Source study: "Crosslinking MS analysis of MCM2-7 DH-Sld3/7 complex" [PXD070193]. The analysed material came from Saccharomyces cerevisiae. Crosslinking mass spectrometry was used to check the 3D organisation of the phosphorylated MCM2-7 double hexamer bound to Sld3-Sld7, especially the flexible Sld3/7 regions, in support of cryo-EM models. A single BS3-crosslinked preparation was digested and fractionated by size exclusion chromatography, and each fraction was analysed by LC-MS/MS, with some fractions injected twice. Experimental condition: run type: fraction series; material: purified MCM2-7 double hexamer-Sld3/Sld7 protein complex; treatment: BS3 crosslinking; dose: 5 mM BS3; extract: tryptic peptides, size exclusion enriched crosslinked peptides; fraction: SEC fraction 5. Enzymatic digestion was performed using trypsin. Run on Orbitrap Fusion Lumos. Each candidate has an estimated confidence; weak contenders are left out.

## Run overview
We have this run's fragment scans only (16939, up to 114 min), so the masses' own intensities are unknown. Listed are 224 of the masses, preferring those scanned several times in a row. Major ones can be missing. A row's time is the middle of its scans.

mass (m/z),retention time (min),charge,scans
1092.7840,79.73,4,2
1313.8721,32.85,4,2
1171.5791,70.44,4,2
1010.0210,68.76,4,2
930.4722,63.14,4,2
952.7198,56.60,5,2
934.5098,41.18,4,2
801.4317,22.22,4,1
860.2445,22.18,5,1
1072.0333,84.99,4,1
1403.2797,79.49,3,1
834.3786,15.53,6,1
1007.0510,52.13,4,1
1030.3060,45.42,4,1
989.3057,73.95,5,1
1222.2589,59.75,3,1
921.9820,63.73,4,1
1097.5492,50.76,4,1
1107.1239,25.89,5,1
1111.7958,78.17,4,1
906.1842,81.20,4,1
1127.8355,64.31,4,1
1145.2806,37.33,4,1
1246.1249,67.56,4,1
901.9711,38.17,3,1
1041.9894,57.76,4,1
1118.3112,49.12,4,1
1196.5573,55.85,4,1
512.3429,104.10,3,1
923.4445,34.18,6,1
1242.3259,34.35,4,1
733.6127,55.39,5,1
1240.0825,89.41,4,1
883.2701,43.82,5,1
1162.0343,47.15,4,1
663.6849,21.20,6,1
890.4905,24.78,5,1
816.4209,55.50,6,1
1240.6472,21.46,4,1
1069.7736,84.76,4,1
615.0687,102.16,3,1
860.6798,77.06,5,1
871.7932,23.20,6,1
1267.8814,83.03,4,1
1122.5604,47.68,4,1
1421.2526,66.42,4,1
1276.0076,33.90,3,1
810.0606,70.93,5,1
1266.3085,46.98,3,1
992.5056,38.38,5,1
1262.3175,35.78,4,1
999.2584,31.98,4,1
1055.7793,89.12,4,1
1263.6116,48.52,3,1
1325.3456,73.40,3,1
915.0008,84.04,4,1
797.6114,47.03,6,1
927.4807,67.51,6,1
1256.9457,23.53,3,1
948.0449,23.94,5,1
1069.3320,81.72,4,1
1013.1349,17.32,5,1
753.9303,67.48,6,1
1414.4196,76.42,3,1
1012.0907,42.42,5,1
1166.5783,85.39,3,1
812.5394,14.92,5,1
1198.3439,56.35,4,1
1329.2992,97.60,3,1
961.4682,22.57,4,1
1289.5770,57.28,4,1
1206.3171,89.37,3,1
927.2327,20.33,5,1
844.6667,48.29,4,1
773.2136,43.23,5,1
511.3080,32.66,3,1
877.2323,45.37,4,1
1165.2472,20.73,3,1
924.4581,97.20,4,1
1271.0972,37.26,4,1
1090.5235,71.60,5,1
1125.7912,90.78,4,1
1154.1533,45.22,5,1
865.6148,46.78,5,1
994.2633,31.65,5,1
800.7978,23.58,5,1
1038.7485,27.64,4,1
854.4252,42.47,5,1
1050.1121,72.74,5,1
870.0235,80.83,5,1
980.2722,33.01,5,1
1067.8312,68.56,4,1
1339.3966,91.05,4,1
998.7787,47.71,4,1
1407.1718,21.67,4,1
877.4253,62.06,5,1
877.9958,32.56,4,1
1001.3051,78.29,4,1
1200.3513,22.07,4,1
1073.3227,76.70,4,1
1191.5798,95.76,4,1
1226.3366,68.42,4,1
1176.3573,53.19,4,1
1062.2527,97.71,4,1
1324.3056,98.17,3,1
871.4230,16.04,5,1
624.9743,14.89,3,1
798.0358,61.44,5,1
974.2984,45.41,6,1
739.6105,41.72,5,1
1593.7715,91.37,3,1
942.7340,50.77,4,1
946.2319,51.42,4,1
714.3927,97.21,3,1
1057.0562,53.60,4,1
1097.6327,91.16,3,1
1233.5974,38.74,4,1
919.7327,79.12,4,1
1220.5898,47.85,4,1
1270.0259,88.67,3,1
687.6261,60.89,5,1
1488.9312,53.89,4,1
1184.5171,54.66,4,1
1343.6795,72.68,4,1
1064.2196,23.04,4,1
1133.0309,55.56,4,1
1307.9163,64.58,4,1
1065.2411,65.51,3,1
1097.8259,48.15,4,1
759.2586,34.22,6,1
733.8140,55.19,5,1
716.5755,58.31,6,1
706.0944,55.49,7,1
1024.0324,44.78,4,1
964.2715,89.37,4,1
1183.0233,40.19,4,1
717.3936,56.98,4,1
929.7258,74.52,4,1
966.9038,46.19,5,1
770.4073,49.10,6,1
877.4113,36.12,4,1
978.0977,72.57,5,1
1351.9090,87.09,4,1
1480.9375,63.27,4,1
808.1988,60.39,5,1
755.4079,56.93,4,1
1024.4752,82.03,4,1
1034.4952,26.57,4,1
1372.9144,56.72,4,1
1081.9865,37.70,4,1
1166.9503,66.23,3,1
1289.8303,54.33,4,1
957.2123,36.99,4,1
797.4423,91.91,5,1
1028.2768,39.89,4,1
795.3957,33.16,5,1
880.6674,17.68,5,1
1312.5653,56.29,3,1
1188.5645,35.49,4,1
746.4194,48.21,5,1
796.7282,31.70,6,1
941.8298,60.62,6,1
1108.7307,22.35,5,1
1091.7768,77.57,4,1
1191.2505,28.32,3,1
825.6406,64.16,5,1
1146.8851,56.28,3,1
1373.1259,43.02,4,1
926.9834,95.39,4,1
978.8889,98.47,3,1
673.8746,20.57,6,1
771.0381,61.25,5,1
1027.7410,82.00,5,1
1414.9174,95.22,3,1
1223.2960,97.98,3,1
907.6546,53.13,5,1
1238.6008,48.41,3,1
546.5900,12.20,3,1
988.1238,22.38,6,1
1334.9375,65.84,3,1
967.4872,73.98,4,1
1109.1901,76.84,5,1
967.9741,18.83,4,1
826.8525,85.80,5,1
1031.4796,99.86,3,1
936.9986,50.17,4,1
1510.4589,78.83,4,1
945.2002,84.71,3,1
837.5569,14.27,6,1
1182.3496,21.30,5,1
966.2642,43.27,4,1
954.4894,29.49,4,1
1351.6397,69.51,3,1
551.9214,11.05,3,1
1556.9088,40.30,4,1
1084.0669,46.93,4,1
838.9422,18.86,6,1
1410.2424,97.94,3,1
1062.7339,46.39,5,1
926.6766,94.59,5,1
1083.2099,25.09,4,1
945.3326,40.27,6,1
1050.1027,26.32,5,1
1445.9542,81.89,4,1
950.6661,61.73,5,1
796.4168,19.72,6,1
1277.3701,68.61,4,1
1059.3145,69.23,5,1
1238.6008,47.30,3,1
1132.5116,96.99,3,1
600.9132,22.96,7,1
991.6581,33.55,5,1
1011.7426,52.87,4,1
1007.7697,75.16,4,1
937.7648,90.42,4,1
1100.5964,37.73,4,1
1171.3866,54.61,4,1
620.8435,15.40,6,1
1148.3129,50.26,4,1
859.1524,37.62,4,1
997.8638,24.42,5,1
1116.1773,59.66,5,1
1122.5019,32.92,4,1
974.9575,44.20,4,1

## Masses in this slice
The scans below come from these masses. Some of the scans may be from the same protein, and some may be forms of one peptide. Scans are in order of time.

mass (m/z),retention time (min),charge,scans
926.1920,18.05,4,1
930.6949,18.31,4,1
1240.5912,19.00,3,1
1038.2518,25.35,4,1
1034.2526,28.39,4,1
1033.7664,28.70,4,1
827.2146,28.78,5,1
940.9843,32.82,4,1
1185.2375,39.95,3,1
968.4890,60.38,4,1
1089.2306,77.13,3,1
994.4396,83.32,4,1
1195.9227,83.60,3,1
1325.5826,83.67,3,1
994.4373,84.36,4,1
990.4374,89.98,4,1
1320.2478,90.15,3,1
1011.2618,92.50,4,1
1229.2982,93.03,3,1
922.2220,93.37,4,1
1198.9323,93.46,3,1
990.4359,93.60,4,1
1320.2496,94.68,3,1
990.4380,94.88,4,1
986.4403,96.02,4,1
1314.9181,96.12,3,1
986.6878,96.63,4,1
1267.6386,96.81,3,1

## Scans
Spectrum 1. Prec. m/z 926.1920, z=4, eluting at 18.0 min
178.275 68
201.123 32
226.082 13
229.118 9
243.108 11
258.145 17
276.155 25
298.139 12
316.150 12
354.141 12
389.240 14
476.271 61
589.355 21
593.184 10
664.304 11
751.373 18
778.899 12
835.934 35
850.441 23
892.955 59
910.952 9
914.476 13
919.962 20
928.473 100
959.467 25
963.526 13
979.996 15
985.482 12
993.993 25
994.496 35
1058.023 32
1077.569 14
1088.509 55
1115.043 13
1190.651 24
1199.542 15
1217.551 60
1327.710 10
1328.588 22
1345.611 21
ID: DISIANHVINIHTGNANAMQNQQEEN(-17.03)GSEISIEK - 0.70
Labelled peaks: {"928.473": "b18++", "476.271": "y4+", "1217.551": "y11+", "892.955": "b17++", "1088.509": "y10+", "835.934": "b16++", "994.496": "b19++ 13C", "201.123": "a2+", "1058.023": "b20++", "993.993": "b19++", "959.467": "y9+", "276.155": "y2+", "1190.651": "b11+", "850.441": "b8+", "1328.588": "y12-NH3+", "1345.611": "y12+", "589.355": "y5+", "919.962": "b18-NH3++", "751.373": "b7+", "258.145": "y2-H2O+", "1199.542": "y11-H2O+", "389.240": "y3+", "1077.569": "b10+", "1115.043": "b21++", "963.526": "b9+", "985.482": "b19-NH3++", "298.139": "b3-H2O+", "316.150": "b3+", "243.108": "int QN", "664.304": "y12-H2O++", "1327.710": "b12+", "229.118": "b2+"}

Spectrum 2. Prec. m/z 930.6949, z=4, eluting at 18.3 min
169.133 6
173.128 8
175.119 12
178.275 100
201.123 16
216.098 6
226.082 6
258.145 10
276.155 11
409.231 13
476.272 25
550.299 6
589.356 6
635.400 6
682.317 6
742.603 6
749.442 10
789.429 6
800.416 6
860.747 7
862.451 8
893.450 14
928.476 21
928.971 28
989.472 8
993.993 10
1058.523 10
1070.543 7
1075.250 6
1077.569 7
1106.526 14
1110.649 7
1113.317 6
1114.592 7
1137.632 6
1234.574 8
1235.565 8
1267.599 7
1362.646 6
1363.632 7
ID: DISIANHVINIHTGNANAMQNQQEEN(+0.98)GSEISIEK - 0.80 or DISIANHVINIHTGNAN(+0.98)AMQNQQEENGSEISIEK - 0.05
Labelled peaks, taking the likeliest candidate: {"928.971": "b18++ 13C", "476.272": "y4+", "928.476": "b18++", "201.123": "a2+", "1106.526": "y10+", "276.155": "y2+", "258.145": "y2-H2O+", "993.993": "b19++", "1235.565": "y11+", "862.451": "y8+", "1077.569": "b10+", "1363.632": "y12+", "800.416": "b15++", "589.356": "y5+", "682.317": "y12++"}

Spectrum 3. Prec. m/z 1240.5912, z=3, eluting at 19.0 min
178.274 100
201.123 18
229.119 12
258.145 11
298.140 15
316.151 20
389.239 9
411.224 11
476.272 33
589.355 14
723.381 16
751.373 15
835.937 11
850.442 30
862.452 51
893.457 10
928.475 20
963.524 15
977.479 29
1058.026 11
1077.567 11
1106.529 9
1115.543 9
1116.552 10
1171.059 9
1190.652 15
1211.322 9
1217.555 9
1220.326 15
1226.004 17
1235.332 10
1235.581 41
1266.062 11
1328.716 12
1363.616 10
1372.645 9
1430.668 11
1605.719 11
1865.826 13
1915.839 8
ID: DISIANHVINIHTGNANAMQNQQEEN(+0.98)GSEISIEK - 0.99
Labelled peaks: {"862.452": "y8+", "476.272": "y4+", "850.442": "b8+", "977.479": "y9+", "928.475": "b18++", "316.151": "b3+", "201.123": "a2+", "723.381": "a7+", "1190.652": "b11+", "751.373": "b7+", "298.140": "b3-H2O+", "963.524": "b9+", "589.355": "y5+", "229.119": "b2+", "258.145": "y2-H2O+", "1058.026": "b20++", "411.224": "b4-H2O+", "1605.719": "y14+", "1077.567": "b10+", "835.937": "b16++", "1363.616": "y12+", "1106.529": "y10+", "1217.555": "y11-H2O+", "389.239": "y3+"}

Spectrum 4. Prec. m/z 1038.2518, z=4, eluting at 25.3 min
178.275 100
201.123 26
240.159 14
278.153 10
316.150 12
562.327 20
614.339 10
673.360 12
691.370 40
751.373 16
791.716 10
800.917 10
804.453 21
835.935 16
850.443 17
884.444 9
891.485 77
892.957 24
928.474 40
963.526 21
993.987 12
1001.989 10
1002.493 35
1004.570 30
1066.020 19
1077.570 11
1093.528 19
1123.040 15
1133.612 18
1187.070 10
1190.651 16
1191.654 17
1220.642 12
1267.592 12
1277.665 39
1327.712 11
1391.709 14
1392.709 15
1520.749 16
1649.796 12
Relative to scan 3, this peptide measures about 430.23 Da heavier. Recurring here: scan 3's b3+, b7+, b8+, b9+, b10+, b11+, b16++ and b18++.
ID: DISIANHVINIHTGNANAM(+15.99)QNQQEENGSEISIEKMKR - 0.98
Labelled peaks: {"928.474": "b18++", "201.123": "a2+", "892.957": "b17++", "963.526": "b9+", "1066.020": "b20++", "850.443": "b8+", "1191.654": "b11+ 13C", "835.935": "b16++", "751.373": "b7+", "1190.651": "b11+", "1123.040": "b21++", "1267.592": "y22-NH3++", "316.150": "b3+", "1077.570": "b10+", "1327.712": "b12+", "1187.070": "b22++", "1001.989": "b19++", "791.716": "b22+++", "884.444": "b17-NH3++"}

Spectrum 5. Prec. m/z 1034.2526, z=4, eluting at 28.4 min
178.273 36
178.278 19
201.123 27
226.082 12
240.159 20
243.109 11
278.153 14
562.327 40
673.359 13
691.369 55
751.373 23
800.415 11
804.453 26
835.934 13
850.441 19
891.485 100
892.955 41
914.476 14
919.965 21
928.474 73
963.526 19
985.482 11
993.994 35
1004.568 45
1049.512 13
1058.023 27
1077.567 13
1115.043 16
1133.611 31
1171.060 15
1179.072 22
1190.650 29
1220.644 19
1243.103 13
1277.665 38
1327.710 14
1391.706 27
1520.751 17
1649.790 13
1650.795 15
Against scan 4, the neutral mass is about 16.00 Da lighter. The peaks in common include scan 4's b8+, b9+, b10+, b11+, b12+, b16++, b17++ and b18++. Shifted by that mass, divided by the ion's charge: scan 4's b19++ to 993.994, b20++ to 1058.023, b21++ to 1115.043, b22++ to 1179.072.
ID: DISIANHVINIHTGNANAMQNQQEENGSEISIEKMKR - 0.99
Labelled peaks: {"928.474": "b18++", "892.955": "b17++", "993.994": "b19++", "1190.650": "b11+", "201.123": "a2+", "1058.023": "b20++", "751.373": "b7+", "1179.072": "b22++", "919.965": "b18-NH3++", "963.526": "b9+", "850.441": "b8+", "1115.043": "b21++", "1327.710": "b12+", "835.934": "b16++", "1049.512": "b20-NH3++", "1243.103": "b23++", "1077.567": "b10+", "800.415": "b15++", "243.109": "int QN", "985.482": "b19-NH3++"}

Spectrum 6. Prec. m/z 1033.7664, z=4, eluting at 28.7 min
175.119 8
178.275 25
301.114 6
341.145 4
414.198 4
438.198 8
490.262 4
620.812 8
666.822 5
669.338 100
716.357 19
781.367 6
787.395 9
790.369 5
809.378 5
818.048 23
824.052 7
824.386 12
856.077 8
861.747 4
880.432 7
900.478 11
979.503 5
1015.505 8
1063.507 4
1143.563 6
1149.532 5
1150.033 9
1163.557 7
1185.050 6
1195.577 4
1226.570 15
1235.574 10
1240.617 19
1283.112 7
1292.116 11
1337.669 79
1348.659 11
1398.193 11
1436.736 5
ID: NGELVMHVVSEHVENAGVHSGDATLIVPPQDLAPETVDR - 0.99
Labelled peaks: {"669.338": "y12++", "1337.669": "y12+", "1240.617": "y11+", "716.357": "y6+", "1226.570": "b24-H2O++", "824.386": "b24+++ 13C", "900.478": "y8+", "1292.116": "b25++", "1348.659": "b26++", "1398.193": "b27++", "1235.574": "b24++", "787.395": "y7+", "1150.033": "b22++ 13C", "438.198": "int PPQD", "175.119": "y1+", "620.812": "y11++", "1015.505": "y9+", "1283.112": "b25-H2O++", "824.052": "b24+++", "880.432": "b8+", "781.367": "b7+", "301.114": "b3+", "1185.050": "b23++", "1143.563": "y10+", "790.369": "b23+++", "1436.736": "y13+", "1149.532": "b22++", "979.503": "b9+", "666.822": "b12++", "341.145": "int PQD", "490.262": "y4+", "1195.577": "b11+", "414.198": "b4+", "861.747": "b25+++", "1063.507": "b20++"}

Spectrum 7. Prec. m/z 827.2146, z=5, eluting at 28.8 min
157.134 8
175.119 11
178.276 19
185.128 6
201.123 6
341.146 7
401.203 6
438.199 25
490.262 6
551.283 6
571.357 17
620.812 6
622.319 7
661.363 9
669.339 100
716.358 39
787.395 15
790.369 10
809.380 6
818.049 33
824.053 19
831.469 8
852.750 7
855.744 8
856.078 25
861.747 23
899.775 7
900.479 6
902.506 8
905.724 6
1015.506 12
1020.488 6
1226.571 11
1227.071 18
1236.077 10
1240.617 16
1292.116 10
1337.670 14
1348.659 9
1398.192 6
The same neutral mass as scan 6, at another charge and at about the same time. The peaks in common include scan 6's y6+, y7+, y8+, y9+, y11+, y11++, y12+ and y12++.
ID: NGELVMHVVSEHVENAGVHSGDATLIVPPQDLAPETVDR - 0.90
Labelled peaks: {"669.339": "y12++", "716.358": "y6+", "438.199": "int PPQD", "861.747": "b25+++", "824.053": "b24+++", "1227.071": "b24-NH3++", "1240.617": "y11+", "787.395": "y7+", "1337.670": "y12+", "1015.506": "y9+", "175.119": "y1+", "1226.571": "b24-H2O++", "1292.116": "b25++", "790.369": "b23+++", "1348.659": "b26++", "157.134": "int LA-CO", "341.146": "int PQD", "622.319": "int PPQDLA", "900.479": "y8+", "1398.192": "b27++", "401.203": "int DATL", "551.283": "int PPQDL", "620.812": "y11++", "185.128": "int LA", "490.262": "y4+", "201.123": "int TV"}

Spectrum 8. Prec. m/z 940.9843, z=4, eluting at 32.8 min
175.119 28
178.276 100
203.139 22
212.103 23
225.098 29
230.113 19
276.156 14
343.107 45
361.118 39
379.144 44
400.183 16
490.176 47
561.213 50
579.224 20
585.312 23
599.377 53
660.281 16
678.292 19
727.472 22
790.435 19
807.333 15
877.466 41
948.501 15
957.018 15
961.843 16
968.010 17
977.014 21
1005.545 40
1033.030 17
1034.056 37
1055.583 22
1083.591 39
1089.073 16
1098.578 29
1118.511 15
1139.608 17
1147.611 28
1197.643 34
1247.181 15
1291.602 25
ID: unidentified

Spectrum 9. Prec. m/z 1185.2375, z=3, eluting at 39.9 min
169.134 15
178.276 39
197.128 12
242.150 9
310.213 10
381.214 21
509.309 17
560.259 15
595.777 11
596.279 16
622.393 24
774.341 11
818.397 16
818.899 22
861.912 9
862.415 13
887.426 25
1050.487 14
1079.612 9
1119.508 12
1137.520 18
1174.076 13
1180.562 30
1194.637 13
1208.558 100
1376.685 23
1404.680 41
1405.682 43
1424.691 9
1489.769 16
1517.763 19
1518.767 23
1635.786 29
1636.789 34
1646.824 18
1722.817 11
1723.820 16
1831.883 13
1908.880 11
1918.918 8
ID: (+42.01)-SFDRPEIYSAPVLQGESPNDDDNTEIIKSFK - 0.99
Labelled peaks: {"1208.558": "b10+", "1405.682": "b12+ 13C", "1404.680": "b12+", "1636.789": "y14+ 13C", "1180.562": "a10+", "1635.786": "y14+", "887.426": "b7+", "622.393": "y5+", "1376.685": "a12+", "1518.767": "b13+ 13C", "818.899": "y14++ 13C", "381.214": "y3+", "1517.763": "b13+", "1137.520": "b9+", "509.309": "y4+", "1489.769": "a13+", "1723.820": "y15+ 13C", "596.279": "b10-H2O++ 13C", "818.397": "y14++", "560.259": "b9-H2O++", "169.134": "int PV-CO", "1050.487": "b8+", "862.415": "y15++ 13C", "1831.883": "b16+", "1194.637": "y10+", "197.128": "int PV", "1119.508": "b9-H2O+", "774.341": "b6+", "1722.817": "y15+", "595.777": "b10-H2O++", "1908.880": "y17+", "310.213": "int PVL", "1079.612": "y9+", "861.912": "y15++", "1424.691": "y12+", "242.150": "int LQ", "1918.918": "b17+"}

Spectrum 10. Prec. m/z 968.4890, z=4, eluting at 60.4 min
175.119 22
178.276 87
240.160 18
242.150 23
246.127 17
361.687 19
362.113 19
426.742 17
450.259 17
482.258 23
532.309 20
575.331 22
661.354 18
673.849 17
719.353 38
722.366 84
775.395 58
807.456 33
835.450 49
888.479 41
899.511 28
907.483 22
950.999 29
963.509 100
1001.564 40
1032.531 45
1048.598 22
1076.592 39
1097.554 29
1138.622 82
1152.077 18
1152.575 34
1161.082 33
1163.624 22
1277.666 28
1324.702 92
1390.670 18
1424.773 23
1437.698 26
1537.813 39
ID: LRGFTM(+15.99)LQLSNC(+57.02)IQEYSYLNVWHLINEGNTLK - 0.99
Labelled peaks: {"963.509": "b8+", "1324.702": "y11+", "722.366": "b6+", "1138.622": "y10+", "775.395": "y7+", "835.450": "b7+", "1032.531": "y17++", "888.479": "y8+", "1001.564": "y9+", "1076.592": "b9+", "1537.813": "y13+", "719.353": "b12++", "1152.575": "y19-NH3++", "807.456": "a7+", "1161.082": "y19++", "950.999": "y16++", "1277.666": "b11+", "899.511": "b8-CH4SO+", "1437.698": "b12+", "242.150": "int LQ", "482.258": "b8++", "907.483": "y15++", "1048.598": "a9+", "1163.624": "b10+", "575.331": "b5+", "532.309": "y5+", "362.113": "int SNC(+57.02)", "361.687": "b6++", "661.354": "y6+", "1152.077": "y19-H2O++"}

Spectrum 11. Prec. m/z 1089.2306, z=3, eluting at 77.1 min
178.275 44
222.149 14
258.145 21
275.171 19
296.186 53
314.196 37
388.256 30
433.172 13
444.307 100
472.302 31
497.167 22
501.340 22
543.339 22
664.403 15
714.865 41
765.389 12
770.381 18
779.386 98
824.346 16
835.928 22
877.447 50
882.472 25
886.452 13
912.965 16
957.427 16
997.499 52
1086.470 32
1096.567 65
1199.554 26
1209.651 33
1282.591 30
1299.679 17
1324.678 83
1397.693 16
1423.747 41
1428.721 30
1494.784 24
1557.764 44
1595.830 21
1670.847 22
ID: LKASLQGDVQKYQAYMSNLESHSAILDQK - 0.50
Labelled peaks: {"258.145": "y2-NH3+", "275.171": "y2+", "912.965": "b16++"}

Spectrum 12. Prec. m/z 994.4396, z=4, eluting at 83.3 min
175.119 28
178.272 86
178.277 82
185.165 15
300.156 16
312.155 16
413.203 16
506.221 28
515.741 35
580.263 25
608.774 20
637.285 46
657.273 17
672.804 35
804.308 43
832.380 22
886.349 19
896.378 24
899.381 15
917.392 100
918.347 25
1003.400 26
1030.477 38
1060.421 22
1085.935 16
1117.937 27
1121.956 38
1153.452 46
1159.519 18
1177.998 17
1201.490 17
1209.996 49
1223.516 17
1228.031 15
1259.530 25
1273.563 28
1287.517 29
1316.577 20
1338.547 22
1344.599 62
ID: PDVTDEM(+15.99)ILEGGALVLADNGIC(+57.02)C(+57.02)IDEFDKM(+15.99)DESDR - 0.55 or DPVTDEM(+15.99)ILEGGALVLADNGIC(+57.02)C(+57.02)IDEFDKM(+15.99)DESDR - 0.20
Labelled peaks, taking the likeliest candidate: {"917.392": "b8+", "1344.599": "b13+", "1209.996": "y20++", "1153.452": "y19++", "804.308": "b7+", "1030.477": "b9+", "1287.517": "y10+", "506.221": "y4+", "175.119": "y1+", "1273.563": "b12+", "1117.937": "y18++", "1003.400": "y16++", "918.347": "y14++", "1259.530": "y21++", "896.378": "y7+", "1060.421": "y17++", "832.380": "y7-CH4SO+", "1338.547": "y11-CH4SO+", "886.349": "y14-CH4SO++", "1159.519": "b10+", "1177.998": "y20-CH4SO++", "1223.516": "y10-CH4SO+", "657.273": "b6+", "1201.490": "y20-NH3++", "413.203": "b4+", "300.156": "int LEG", "1085.935": "y18-CH4SO++", "312.155": "b3+", "899.381": "b8-H2O+"}

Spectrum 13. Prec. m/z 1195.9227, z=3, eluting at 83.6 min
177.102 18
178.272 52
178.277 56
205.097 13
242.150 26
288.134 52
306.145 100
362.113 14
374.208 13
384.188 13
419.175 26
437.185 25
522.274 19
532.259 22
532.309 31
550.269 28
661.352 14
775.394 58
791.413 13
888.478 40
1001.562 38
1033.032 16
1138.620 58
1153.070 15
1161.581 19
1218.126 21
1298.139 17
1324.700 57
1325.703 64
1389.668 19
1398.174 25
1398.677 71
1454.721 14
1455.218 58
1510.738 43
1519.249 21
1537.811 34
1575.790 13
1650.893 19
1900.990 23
Compared with scan 10, this peptide measures about 285.18 Da lighter. Recurring here: that scan's y5+, y6+, y7+, y8+, y9+, y10+, y11+ and y13+. Shifted by that mass: scan 10's b6+ to 437.185 (b4+ here), b7+ to 550.269 (b5+ here), b9+ to 791.413 (b7+ here).
ID: GFTMLQLSNC(+57.02)IQEYSYLNVWHLINEGNTLK - 0.99
Labelled peaks: {"306.145": "b3+", "1398.677": "y23++ 13C", "1325.703": "y11+ 13C", "775.394": "y7+", "1138.620": "y10+", "1324.700": "y11+", "288.134": "b3-H2O+", "888.478": "y8+", "1001.562": "y9+", "1537.811": "y13+", "532.309": "y5+", "550.269": "b5+", "419.175": "b4-H2O+", "242.150": "int LQ", "1398.174": "y23++", "437.185": "b4+", "1900.990": "y16+", "532.259": "b5-H2O+", "1650.893": "y14+", "1389.668": "y23-NH3++", "522.274": "a5+", "177.102": "a2+", "661.352": "y6+", "362.113": "int SNC(+57.02)", "1454.721": "y24++", "791.413": "b7+", "205.097": "b2+"}

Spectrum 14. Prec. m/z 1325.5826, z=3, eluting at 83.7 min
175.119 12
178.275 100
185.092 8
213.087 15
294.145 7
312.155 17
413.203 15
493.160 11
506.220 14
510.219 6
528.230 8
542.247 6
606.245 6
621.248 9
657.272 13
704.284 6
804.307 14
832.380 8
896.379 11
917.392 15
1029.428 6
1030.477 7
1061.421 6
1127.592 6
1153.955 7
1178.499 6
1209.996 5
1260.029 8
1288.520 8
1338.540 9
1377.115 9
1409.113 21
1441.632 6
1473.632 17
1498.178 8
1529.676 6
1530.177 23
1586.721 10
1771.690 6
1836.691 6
ID: DPVTDEM(+15.99)ILEGGALVLADNGIC(+57.02)C(+57.02)IDEFDKM(+15.99)DESDR - 0.90
Labelled peaks: {"312.155": "b3+", "413.203": "b4+", "917.392": "b8+", "213.087": "b2+", "804.307": "b7+", "506.220": "y4+", "657.272": "b6+", "175.119": "y1+", "896.379": "y7+", "493.160": "int TDEM(+15.99)", "621.248": "y5+", "1338.540": "y11-CH4SO+", "185.092": "a2+", "832.380": "y7-CH4SO+", "528.230": "b5+", "1030.477": "b9+", "294.145": "b3-H2O+", "542.247": "int PVTDE", "1771.690": "y14-CH4SO+", "1529.676": "y27++", "510.219": "b5-H2O+", "704.284": "y6-CH4SO+", "1209.996": "y20++"}

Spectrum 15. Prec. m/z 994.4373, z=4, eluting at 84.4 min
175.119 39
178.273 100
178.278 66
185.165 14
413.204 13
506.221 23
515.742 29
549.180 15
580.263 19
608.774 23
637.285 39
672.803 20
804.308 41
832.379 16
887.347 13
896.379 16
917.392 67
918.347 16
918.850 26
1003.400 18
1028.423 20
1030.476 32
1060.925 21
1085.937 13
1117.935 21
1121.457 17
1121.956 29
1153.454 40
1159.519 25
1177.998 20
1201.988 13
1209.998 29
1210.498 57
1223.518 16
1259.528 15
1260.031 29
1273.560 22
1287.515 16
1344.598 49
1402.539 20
Same neutral mass as scan 14, in a different charge state. Shared peaks include scan 14's b4+, b7+, b8+, b9+, y1+, y4+, y7+ and y20++.
ID: DPVTDEM(+15.99)ILEGGALVLADNGIC(+57.02)C(+57.02)IDEFDKM(+15.99)DESDR - 0.60 or PDVTDEM(+15.99)ILEGGALVLADNGIC(+57.02)C(+57.02)IDEFDKM(+15.99)DESDR - 0.35
Labelled peaks, taking the likeliest candidate: {"917.392": "b8+", "1210.498": "y20++ 13C", "1344.598": "b13+", "804.308": "b7+", "1153.454": "y19++", "175.119": "y1+", "1030.476": "b9+", "1260.031": "y21++ 13C", "1121.956": "y19-CH4SO++ 13C", "1209.998": "y20++", "918.850": "y14++ 13C", "1159.519": "b10+", "506.221": "y4+", "1273.560": "b12+", "1117.935": "y18++", "1177.998": "y20-CH4SO++", "1402.539": "y11+", "1003.400": "y16++", "1121.457": "y19-CH4SO++", "918.347": "y14++", "1287.515": "y10+", "896.379": "y7+", "1223.518": "y10-CH4SO+", "832.379": "y7-CH4SO+", "1259.528": "y21++", "549.180": "int C(+57.02)C(+57.02)ID", "413.204": "b4+", "1085.937": "y18-CH4SO++"}

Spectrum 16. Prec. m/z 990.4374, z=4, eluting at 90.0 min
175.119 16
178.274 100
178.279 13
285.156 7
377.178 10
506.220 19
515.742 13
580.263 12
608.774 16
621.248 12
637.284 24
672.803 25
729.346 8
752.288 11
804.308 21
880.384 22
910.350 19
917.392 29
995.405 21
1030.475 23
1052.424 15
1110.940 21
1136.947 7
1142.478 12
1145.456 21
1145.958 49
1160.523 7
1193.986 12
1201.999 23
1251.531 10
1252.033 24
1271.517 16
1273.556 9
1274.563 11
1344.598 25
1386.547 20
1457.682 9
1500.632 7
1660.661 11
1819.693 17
Relative to scan 14, this peptide measures about 16.01 Da lighter. Recurring here: that scan's b7+, b8+, b9+, y1+, y4+ and y5+. Moved by the same mass, divided by the ion's charge: that scan's y7+ to 880.384, y20++ to 1201.999.
ID: DPVTDEM(+15.99)ILEGGALVLADNGIC(+57.02)C(+57.02)IDEFDKMDESDR - 0.85 or PDVTDEM(+15.99)ILEGGALVLADNGIC(+57.02)C(+57.02)IDEFDKMDESDR - 0.10
Labelled peaks, taking the likeliest candidate: {"1145.958": "y19++ 13C", "917.392": "b8+", "1344.598": "b13+", "1252.033": "y21++ 13C", "1201.999": "y20++", "1030.475": "b9+", "880.384": "y7+", "1145.456": "y19++", "804.308": "b7+", "995.405": "y8+", "1386.547": "y11+", "506.220": "y4+", "910.350": "y14++", "1819.693": "y14+", "175.119": "y1+", "1271.517": "y10+", "1052.424": "y17++", "1142.478": "y9+", "621.248": "y5+", "752.288": "y6+", "1274.563": "b12+ 13C", "1251.531": "y21++", "377.178": "y3+", "1457.682": "b14+", "1273.556": "b12+", "285.156": "int NGI", "1136.947": "y19-NH3++"}

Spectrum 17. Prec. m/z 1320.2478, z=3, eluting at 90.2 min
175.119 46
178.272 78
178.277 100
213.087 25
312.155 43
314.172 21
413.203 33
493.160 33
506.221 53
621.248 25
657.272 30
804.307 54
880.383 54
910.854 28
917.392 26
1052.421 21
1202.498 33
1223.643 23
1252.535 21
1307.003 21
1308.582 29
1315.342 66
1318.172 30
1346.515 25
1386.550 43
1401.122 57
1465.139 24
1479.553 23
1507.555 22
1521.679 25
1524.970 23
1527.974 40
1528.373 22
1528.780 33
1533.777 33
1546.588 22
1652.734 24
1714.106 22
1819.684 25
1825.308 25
The same neutral mass as scan 16, at another charge and at about the same time. Recurring here: scan 16's b8+, y1+, y4+, y5+, y7+, y11+, y14+ and y17++.
ID: DPVTDEM(+15.99)ILEGGALVLADNGIC(+57.02)C(+57.02)IDEFDKMDESDR - 0.90
Labelled peaks: {"804.307": "b7+", "880.383": "y7+", "506.221": "y4+", "175.119": "y1+", "312.155": "b3+", "1386.550": "y11+", "413.203": "b4+", "493.160": "int TDEM(+15.99)", "657.272": "b6+", "917.392": "b8+", "621.248": "y5+", "1819.684": "y14+", "1521.679": "y27++", "213.087": "b2+", "1465.139": "y26++", "1052.421": "y17++"}

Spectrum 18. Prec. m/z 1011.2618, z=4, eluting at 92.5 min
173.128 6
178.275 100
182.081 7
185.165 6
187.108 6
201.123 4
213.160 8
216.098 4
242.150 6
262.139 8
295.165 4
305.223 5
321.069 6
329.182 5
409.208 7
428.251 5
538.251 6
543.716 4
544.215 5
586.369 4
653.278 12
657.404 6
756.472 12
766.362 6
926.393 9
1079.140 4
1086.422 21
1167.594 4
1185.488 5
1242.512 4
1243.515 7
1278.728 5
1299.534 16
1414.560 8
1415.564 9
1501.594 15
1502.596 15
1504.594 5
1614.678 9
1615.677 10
ID: no reliable match

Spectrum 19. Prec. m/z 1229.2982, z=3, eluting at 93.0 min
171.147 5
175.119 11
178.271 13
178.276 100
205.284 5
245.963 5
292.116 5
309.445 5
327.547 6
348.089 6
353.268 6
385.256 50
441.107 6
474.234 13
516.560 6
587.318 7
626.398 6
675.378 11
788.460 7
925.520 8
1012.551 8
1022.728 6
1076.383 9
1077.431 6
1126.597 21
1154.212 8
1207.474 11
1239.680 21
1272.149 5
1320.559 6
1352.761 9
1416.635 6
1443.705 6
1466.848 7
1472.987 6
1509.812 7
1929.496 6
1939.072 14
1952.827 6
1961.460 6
ID: PENTSM(+15.99)DTDSLLLNSLPTFQLILNSNANQIPLR - 0.85
Labelled peaks: {"385.256": "y3+", "1239.680": "y11+", "1126.597": "y10+", "1939.072": "y17+", "474.234": "int PTFQ", "175.119": "y1+", "1207.474": "b11+", "1352.761": "y12+", "1076.383": "b10-H2O+", "925.520": "y8+", "1012.551": "y9+", "587.318": "int PTFQL", "626.398": "y5+", "1320.559": "b12+"}

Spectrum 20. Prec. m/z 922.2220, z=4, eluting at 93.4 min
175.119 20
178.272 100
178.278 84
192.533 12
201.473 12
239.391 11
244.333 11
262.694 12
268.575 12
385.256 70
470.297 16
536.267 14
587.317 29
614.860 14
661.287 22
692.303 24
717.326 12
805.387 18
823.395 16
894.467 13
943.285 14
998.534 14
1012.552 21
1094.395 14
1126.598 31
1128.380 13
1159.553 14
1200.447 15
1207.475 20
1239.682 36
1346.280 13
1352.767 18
Same neutral mass as scan 19, at another charge and at about the same time. Shared peaks include scan 19's b11+, y1+, y3+, y9+, y10+, y11+ and y12+.
ID: PENTSM(+15.99)DTDSLLLNSLPTFQLILNSNANQIPLR - 0.85
Labelled peaks: {"385.256": "y3+", "1239.682": "y11+", "1126.598": "y10+", "587.317": "int PTFQL", "1012.552": "y9+", "1207.475": "b11+", "175.119": "y1+", "1352.767": "y12+", "1094.395": "b10+"}

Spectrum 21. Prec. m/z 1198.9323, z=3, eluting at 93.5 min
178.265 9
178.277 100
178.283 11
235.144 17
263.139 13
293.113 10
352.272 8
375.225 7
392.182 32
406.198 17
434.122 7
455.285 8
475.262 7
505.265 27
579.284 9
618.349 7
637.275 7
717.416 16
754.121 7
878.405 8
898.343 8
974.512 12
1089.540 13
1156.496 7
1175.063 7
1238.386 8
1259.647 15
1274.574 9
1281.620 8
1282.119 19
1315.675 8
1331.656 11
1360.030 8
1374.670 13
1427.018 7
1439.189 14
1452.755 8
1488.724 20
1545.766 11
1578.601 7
ID: VYEIIVESVVNEVREDFENAGIDEQTLQDLK isolated at M+1 - 0.90
Labelled peaks: {"392.182": "b3+", "505.265": "b4+", "1488.724": "y26++", "1282.119": "y22++ 13C", "406.198": "int YEI", "235.144": "a2+", "717.416": "b6+", "1259.647": "y11+", "1439.189": "b25++", "1089.540": "y9+", "263.139": "b2+", "1374.670": "y24++", "974.512": "y8+", "293.113": "int YE", "1281.620": "y22++", "455.285": "int EIIV", "375.225": "y3+", "1175.063": "y20++", "618.349": "b5+"}

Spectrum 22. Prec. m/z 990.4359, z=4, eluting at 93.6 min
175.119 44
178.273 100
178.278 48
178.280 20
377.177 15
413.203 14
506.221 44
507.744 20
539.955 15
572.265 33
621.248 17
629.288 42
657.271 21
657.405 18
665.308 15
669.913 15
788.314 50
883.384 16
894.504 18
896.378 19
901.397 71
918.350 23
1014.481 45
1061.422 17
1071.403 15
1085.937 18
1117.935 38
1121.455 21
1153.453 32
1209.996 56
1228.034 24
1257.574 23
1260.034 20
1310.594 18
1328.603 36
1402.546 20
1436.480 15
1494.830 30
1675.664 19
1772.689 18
Same precursor as scan 16, but 4 min later. A modification may sit on another residue here, which would move the fragments between the two sites. The peaks in common include that scan's y1+, y3+, y4+ and y5+.
ID: DPVTDEMILEGGALVLADNGIC(+57.02)C(+57.02)IDEFDKM(+15.99)DESDR - 0.90 or PDVTDEMILEGGALVLADNGIC(+57.02)C(+57.02)IDEFDKM(+15.99)DESDR - 0.10
Labelled peaks, taking the likeliest candidate: {"901.397": "b8+", "1209.996": "y20++", "788.314": "b7+", "1014.481": "b9+", "506.221": "y4+", "175.119": "y1+", "1117.935": "y18++", "1328.603": "b13+", "1153.453": "y19++", "918.350": "y14++", "1257.574": "b12+", "1121.455": "y19-CH4SO++", "657.271": "b6+", "1402.546": "y11+", "1675.664": "y13+", "896.378": "y7+", "1310.594": "b13-H2O+", "1085.937": "y18-CH4SO++", "621.248": "y5+", "883.384": "b8-H2O+", "377.177": "y3+", "413.203": "b4+"}

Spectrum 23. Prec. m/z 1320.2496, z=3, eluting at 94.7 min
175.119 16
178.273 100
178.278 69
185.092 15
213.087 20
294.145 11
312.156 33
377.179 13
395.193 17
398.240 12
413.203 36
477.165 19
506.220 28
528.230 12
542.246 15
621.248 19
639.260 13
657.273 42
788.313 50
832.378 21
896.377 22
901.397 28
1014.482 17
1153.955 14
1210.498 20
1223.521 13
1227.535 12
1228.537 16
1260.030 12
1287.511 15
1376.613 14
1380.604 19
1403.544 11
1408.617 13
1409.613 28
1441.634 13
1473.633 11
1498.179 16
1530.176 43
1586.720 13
Same precursor as scan 17, but 5 min later. A modification may sit on another residue here, which would move the fragments between the two sites. Recurring here: that scan's b2+, b3+, b4+, b6+, y1+, y4+ and y5+.
ID: DPVTDEMILEGGALVLADNGIC(+57.02)C(+57.02)IDEFDKM(+15.99)DESDR - 0.90
Labelled peaks: {"788.313": "b7+", "657.273": "b6+", "413.203": "b4+", "312.156": "b3+", "901.397": "b8+", "506.220": "y4+", "896.377": "y7+", "832.378": "y7-CH4SO+", "213.087": "b2+", "477.165": "int TDEM", "621.248": "y5+", "1014.482": "b9+", "395.193": "b4-H2O+", "175.119": "y1+", "185.092": "a2+", "1287.511": "y10+", "542.246": "int PVTDE", "1376.613": "y25-CH4SO++", "1408.617": "y25++", "639.260": "b6-H2O+", "1223.521": "y10-CH4SO+", "377.179": "y3+", "528.230": "b5+", "294.145": "b3-H2O+"}

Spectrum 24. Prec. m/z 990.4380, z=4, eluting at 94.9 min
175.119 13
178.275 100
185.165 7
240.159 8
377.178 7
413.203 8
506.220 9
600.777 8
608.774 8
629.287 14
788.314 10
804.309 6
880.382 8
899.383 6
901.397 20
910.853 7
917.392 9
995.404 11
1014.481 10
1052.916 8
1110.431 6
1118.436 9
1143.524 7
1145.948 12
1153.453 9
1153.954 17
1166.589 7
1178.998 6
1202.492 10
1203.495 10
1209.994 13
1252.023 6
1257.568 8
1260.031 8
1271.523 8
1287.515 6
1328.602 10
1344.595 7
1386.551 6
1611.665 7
Same neutral mass as scan 17, at another charge, but 5 min later. A modification may sit on another residue here, which would move the fragments between the two sites. Recurring here: that scan's b4+, y1+ and y4+.
ID: DPVTDEMILEGGALVLADNGIC(+57.02)C(+57.02)IDEFDKM(+15.99)DESDR - 0.90
Labelled peaks: {"901.397": "b8+", "1153.954": "y19++ 13C", "175.119": "y1+", "1209.994": "y20++", "1014.481": "b9+", "788.314": "b7+", "1328.602": "b13+", "506.220": "y4+", "1153.453": "y19++", "1257.568": "b12+", "413.203": "b4+", "1143.524": "b10+", "1611.665": "y13-CH4SO+", "377.178": "y3+", "1287.515": "y10+"}

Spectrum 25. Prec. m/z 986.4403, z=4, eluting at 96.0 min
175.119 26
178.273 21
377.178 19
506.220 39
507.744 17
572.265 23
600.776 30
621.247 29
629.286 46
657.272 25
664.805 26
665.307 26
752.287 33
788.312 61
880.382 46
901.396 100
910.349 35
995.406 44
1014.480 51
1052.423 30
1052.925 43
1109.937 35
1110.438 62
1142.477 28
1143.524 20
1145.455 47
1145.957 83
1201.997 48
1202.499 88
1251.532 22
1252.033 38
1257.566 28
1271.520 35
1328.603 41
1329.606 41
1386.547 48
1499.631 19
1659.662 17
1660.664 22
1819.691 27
Relative to scan 22, the neutral mass is about 15.98 Da lighter. Shared peaks include that scan's b8+, b9+, b12+, b13+, y1+, y3+, y4+ and y5+. Moved by the same mass, divided by the ion's charge: that scan's y7+ to 880.382, y11+ to 1386.547, y13+ to 1659.662, y14++ to 910.349, y18++ to 1109.937.
ID: DPVTDEMILEGGALVLADNGIC(+57.02)C(+57.02)IDEFDKMDESDR - 0.60 or PDVTDEMILEGGALVLADNGIC(+57.02)C(+57.02)IDEFDKMDESDR - 0.40
Labelled peaks, taking the likeliest candidate: {"901.396": "b8+", "1202.499": "y20++ 13C", "1145.957": "y19++ 13C", "1110.438": "y18++ 13C", "788.312": "b7+", "1014.480": "b9+", "1201.997": "y20++", "1386.547": "y11+", "1145.455": "y19++", "880.382": "y7+", "995.406": "y8+", "1052.925": "y17++ 13C", "1329.606": "b13+ 13C", "1328.603": "b13+", "506.220": "y4+", "1252.033": "y21++ 13C", "910.349": "y14++", "1271.520": "y10+", "1109.937": "y18++", "752.287": "y6+", "1052.423": "y17++", "621.247": "y5+", "1257.566": "b12+", "1142.477": "y9+", "1819.691": "y14+", "175.119": "y1+", "657.272": "b6+", "1251.532": "y21++", "1660.664": "y13+ 13C", "1143.524": "b10+", "1499.631": "y12+", "377.178": "y3+", "1659.662": "y13+"}

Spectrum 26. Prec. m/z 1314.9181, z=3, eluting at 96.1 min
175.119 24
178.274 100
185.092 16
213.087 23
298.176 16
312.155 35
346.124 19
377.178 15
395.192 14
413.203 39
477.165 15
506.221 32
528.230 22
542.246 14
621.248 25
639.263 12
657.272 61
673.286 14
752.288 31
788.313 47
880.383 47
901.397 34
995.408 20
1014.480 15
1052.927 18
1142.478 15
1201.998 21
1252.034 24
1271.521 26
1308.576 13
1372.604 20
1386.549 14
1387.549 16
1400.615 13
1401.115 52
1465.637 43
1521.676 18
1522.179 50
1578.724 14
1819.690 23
Compared with scan 22, the neutral mass is about 15.98 Da lighter. The peaks in common include scan 22's b6+, b7+, b8+, b9+, y1+, y3+, y4+ and y5+. Moved by the same mass, divided by the ion's charge: scan 22's y7+ to 880.383, y11+ to 1386.549, y20++ to 1201.998.
ID: DPVTDEMILEGGALVLADNGIC(+57.02)C(+57.02)IDEFDKMDESDR - 0.99
Labelled peaks: {"657.272": "b6+", "1522.179": "y27++ 13C", "880.383": "y7+", "788.313": "b7+", "413.203": "b4+", "312.155": "b3+", "901.397": "b8+", "506.221": "y4+", "752.288": "y6+", "1271.521": "y10+", "621.248": "y5+", "175.119": "y1+", "1819.690": "y14+", "213.087": "b2+", "528.230": "b5+", "1201.998": "y20++", "995.408": "y8+", "346.124": "int TDE", "1521.676": "y27++", "1387.549": "y11+ 13C", "185.092": "a2+", "298.176": "int PVT", "477.165": "int TDEM", "1014.480": "b9+", "1142.478": "y9+", "377.178": "y3+", "1386.549": "y11+", "395.192": "b4-H2O+", "673.286": "int PVTDEM", "542.246": "int PVTDE", "1400.615": "y25++", "639.263": "b6-H2O+"}

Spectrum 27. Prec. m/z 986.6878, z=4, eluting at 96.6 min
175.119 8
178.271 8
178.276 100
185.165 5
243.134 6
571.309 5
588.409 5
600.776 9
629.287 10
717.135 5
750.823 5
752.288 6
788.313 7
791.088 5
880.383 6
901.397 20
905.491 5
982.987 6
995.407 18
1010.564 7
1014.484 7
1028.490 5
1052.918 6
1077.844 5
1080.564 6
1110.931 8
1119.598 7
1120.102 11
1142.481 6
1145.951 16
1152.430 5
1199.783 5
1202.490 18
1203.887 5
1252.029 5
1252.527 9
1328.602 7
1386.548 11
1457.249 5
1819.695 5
Relative to scan 26, the neutral mass is about 0.99 Da heavier. Recurring here: that scan's b9+, y1+, y6+, y7+, y8+, y9+, y11+ and y14+. Moved by the same mass, divided by the ion's charge: scan 26's y20++ to 1202.490.
ID: DPVTDEMILEGGALVLADN(+0.98)GIC(+57.02)C(+57.02)IDEFDKMDESDR - 0.85
Labelled peaks: {"901.397": "b8+", "995.407": "y8+", "1202.490": "y20++", "1145.951": "y19++", "1386.548": "y11+", "1252.527": "y21++ 13C", "175.119": "y1+", "788.313": "b7+", "1014.484": "b9+", "1328.602": "b13+", "752.288": "y6+", "880.383": "y7+", "1142.481": "y9+", "1052.918": "y17++", "1252.029": "y21++", "1819.695": "y14+"}

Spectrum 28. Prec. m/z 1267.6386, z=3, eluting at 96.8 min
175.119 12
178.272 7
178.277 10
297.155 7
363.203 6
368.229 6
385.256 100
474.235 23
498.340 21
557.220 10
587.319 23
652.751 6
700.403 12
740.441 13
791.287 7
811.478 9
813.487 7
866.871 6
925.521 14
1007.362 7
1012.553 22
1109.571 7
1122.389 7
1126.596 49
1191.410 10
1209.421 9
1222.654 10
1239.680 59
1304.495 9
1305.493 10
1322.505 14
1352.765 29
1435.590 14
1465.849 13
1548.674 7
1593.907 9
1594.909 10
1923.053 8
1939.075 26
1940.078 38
Against scan 19, the neutral mass is about 115.02 Da heavier. Recurring here: scan 19's y1+, y3+, y8+, y9+, y10+, y11+, y12+ and y17+. Shifted by that mass: that scan's b11+ to 1322.505 (b12+ here), b12+ to 1435.590 (b13+ here).
ID: DPENTSM(+15.99)DTDSLLLNSLPTFQLILNSNANQIPLR - 0.99
Labelled peaks: {"385.256": "y3+", "1239.680": "y11+", "1126.596": "y10+", "1940.078": "y17+ 13C", "1352.765": "y12+", "1939.075": "y17+", "474.235": "int PTFQ", "587.319": "int PTFQL", "1012.553": "y9+", "498.340": "y4+", "1322.505": "b12+", "1435.590": "b13+", "925.521": "y8+", "1465.849": "y13+", "740.441": "y6+", "700.403": "int PTFQLI", "175.119": "y1+", "1305.493": "b12-H2O+ 13C", "1594.909": "y14+ 13C", "1191.410": "b11-H2O+", "1222.654": "y11-NH3+", "557.220": "b5+", "1209.421": "b11+", "1593.907": "y14+", "1304.495": "b12-H2O+", "811.478": "y7+", "1109.571": "y10-NH3+", "1122.389": "b10+", "1548.674": "b14+", "1007.362": "b9+", "791.287": "b7+", "368.229": "y3-NH3+"}

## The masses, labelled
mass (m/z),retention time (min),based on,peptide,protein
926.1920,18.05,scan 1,DISIANHVINIHTGNANAMQNQQEEN(-17.03)GSEISIEK (uncertain),"MCM5, if the peptide is right"
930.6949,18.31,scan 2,DISIANHVINIHTGNANAMQNQQEEN(+0.98)GSEISIEK (site uncertain),MCM5
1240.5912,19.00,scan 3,DISIANHVINIHTGNANAMQNQQEEN(+0.98)GSEISIEK,MCM5
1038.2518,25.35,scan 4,DISIANHVINIHTGNANAM(+15.99)QNQQEENGSEISIEKMKR,MCM5
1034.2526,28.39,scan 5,DISIANHVINIHTGNANAMQNQQEENGSEISIEKMKR,MCM5
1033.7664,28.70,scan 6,NGELVMHVVSEHVENAGVHSGDATLIVPPQDLAPETVDR,URA2
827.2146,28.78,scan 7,NGELVMHVVSEHVENAGVHSGDATLIVPPQDLAPETVDR,URA2
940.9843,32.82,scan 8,unlabelled,-
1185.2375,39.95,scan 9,(+42.01)-SFDRPEIYSAPVLQGESPNDDDNTEIIKSFK,MCM5
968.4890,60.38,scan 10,LRGFTM(+15.99)LQLSNC(+57.02)IQEYSYLNVWHLINEGNTLK,MCM7
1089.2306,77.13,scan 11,LKASLQGDVQKYQAYMSNLESHSAILDQK (uncertain),-
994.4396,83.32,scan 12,PDVTDEM(+15.99)ILEGGALVLADNGIC(+57.02)C(+57.02)IDEFDKM(+15.99)DESDR (uncertain),-
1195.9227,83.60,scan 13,GFTMLQLSNC(+57.02)IQEYSYLNVWHLINEGNTLK,MCM7
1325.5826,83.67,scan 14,DPVTDEM(+15.99)ILEGGALVLADNGIC(+57.02)C(+57.02)IDEFDKM(+15.99)DESDR,MCM7
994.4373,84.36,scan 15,DPVTDEM(+15.99)ILEGGALVLADNGIC(+57.02)C(+57.02)IDEFDKM(+15.99)DESDR (uncertain),"MCM7, if the peptide is right"
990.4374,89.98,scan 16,DPVTDEM(+15.99)ILEGGALVLADNGIC(+57.02)C(+57.02)IDEFDKMDESDR,MCM7
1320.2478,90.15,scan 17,DPVTDEM(+15.99)ILEGGALVLADNGIC(+57.02)C(+57.02)IDEFDKMDESDR,MCM7
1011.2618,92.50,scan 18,unlabelled,-
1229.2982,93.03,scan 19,PENTSM(+15.99)DTDSLLLNSLPTFQLILNSNANQIPLR,MCM5
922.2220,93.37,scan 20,PENTSM(+15.99)DTDSLLLNSLPTFQLILNSNANQIPLR,MCM5
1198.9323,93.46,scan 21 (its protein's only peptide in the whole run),VYEIIVESVVNEVREDFENAGIDEQTLQDLK isolated at M+1,TOA1 (rests on one peptide)
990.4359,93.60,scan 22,DPVTDEMILEGGALVLADNGIC(+57.02)C(+57.02)IDEFDKM(+15.99)DESDR,MCM7
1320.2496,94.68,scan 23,DPVTDEMILEGGALVLADNGIC(+57.02)C(+57.02)IDEFDKM(+15.99)DESDR,MCM7
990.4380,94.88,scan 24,DPVTDEMILEGGALVLADNGIC(+57.02)C(+57.02)IDEFDKM(+15.99)DESDR,MCM7
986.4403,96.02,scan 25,DPVTDEMILEGGALVLADNGIC(+57.02)C(+57.02)IDEFDKMDESDR (uncertain),"MCM7, if the peptide is right"
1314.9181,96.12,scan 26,DPVTDEMILEGGALVLADNGIC(+57.02)C(+57.02)IDEFDKMDESDR,MCM7
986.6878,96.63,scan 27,DPVTDEMILEGGALVLADN(+0.98)GIC(+57.02)C(+57.02)IDEFDKMDESDR,MCM7
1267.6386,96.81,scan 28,DPENTSM(+15.99)DTDSLLLNSLPTFQLILNSNANQIPLR,MCM5

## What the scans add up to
- Scans 2, 3, 4, 5, 9, 19, 20 and 28: 5 peptides of Minichromosome maintenance protein 5 (MCM5, P29496). These scans cover residues 2-32, 116-149 and 565-601 of its 775 residues. Scan 1 may belong here too.
- Scans 10, 13, 14, 16, 17, 22, 23, 24, 26 and 27: 3 peptides of DNA replication licensing factor MCM7 (MCM7, P38132). These scans cover residues 500-534 and 771-802 of its 845 residues. Scans 15 and 25 may belong here too.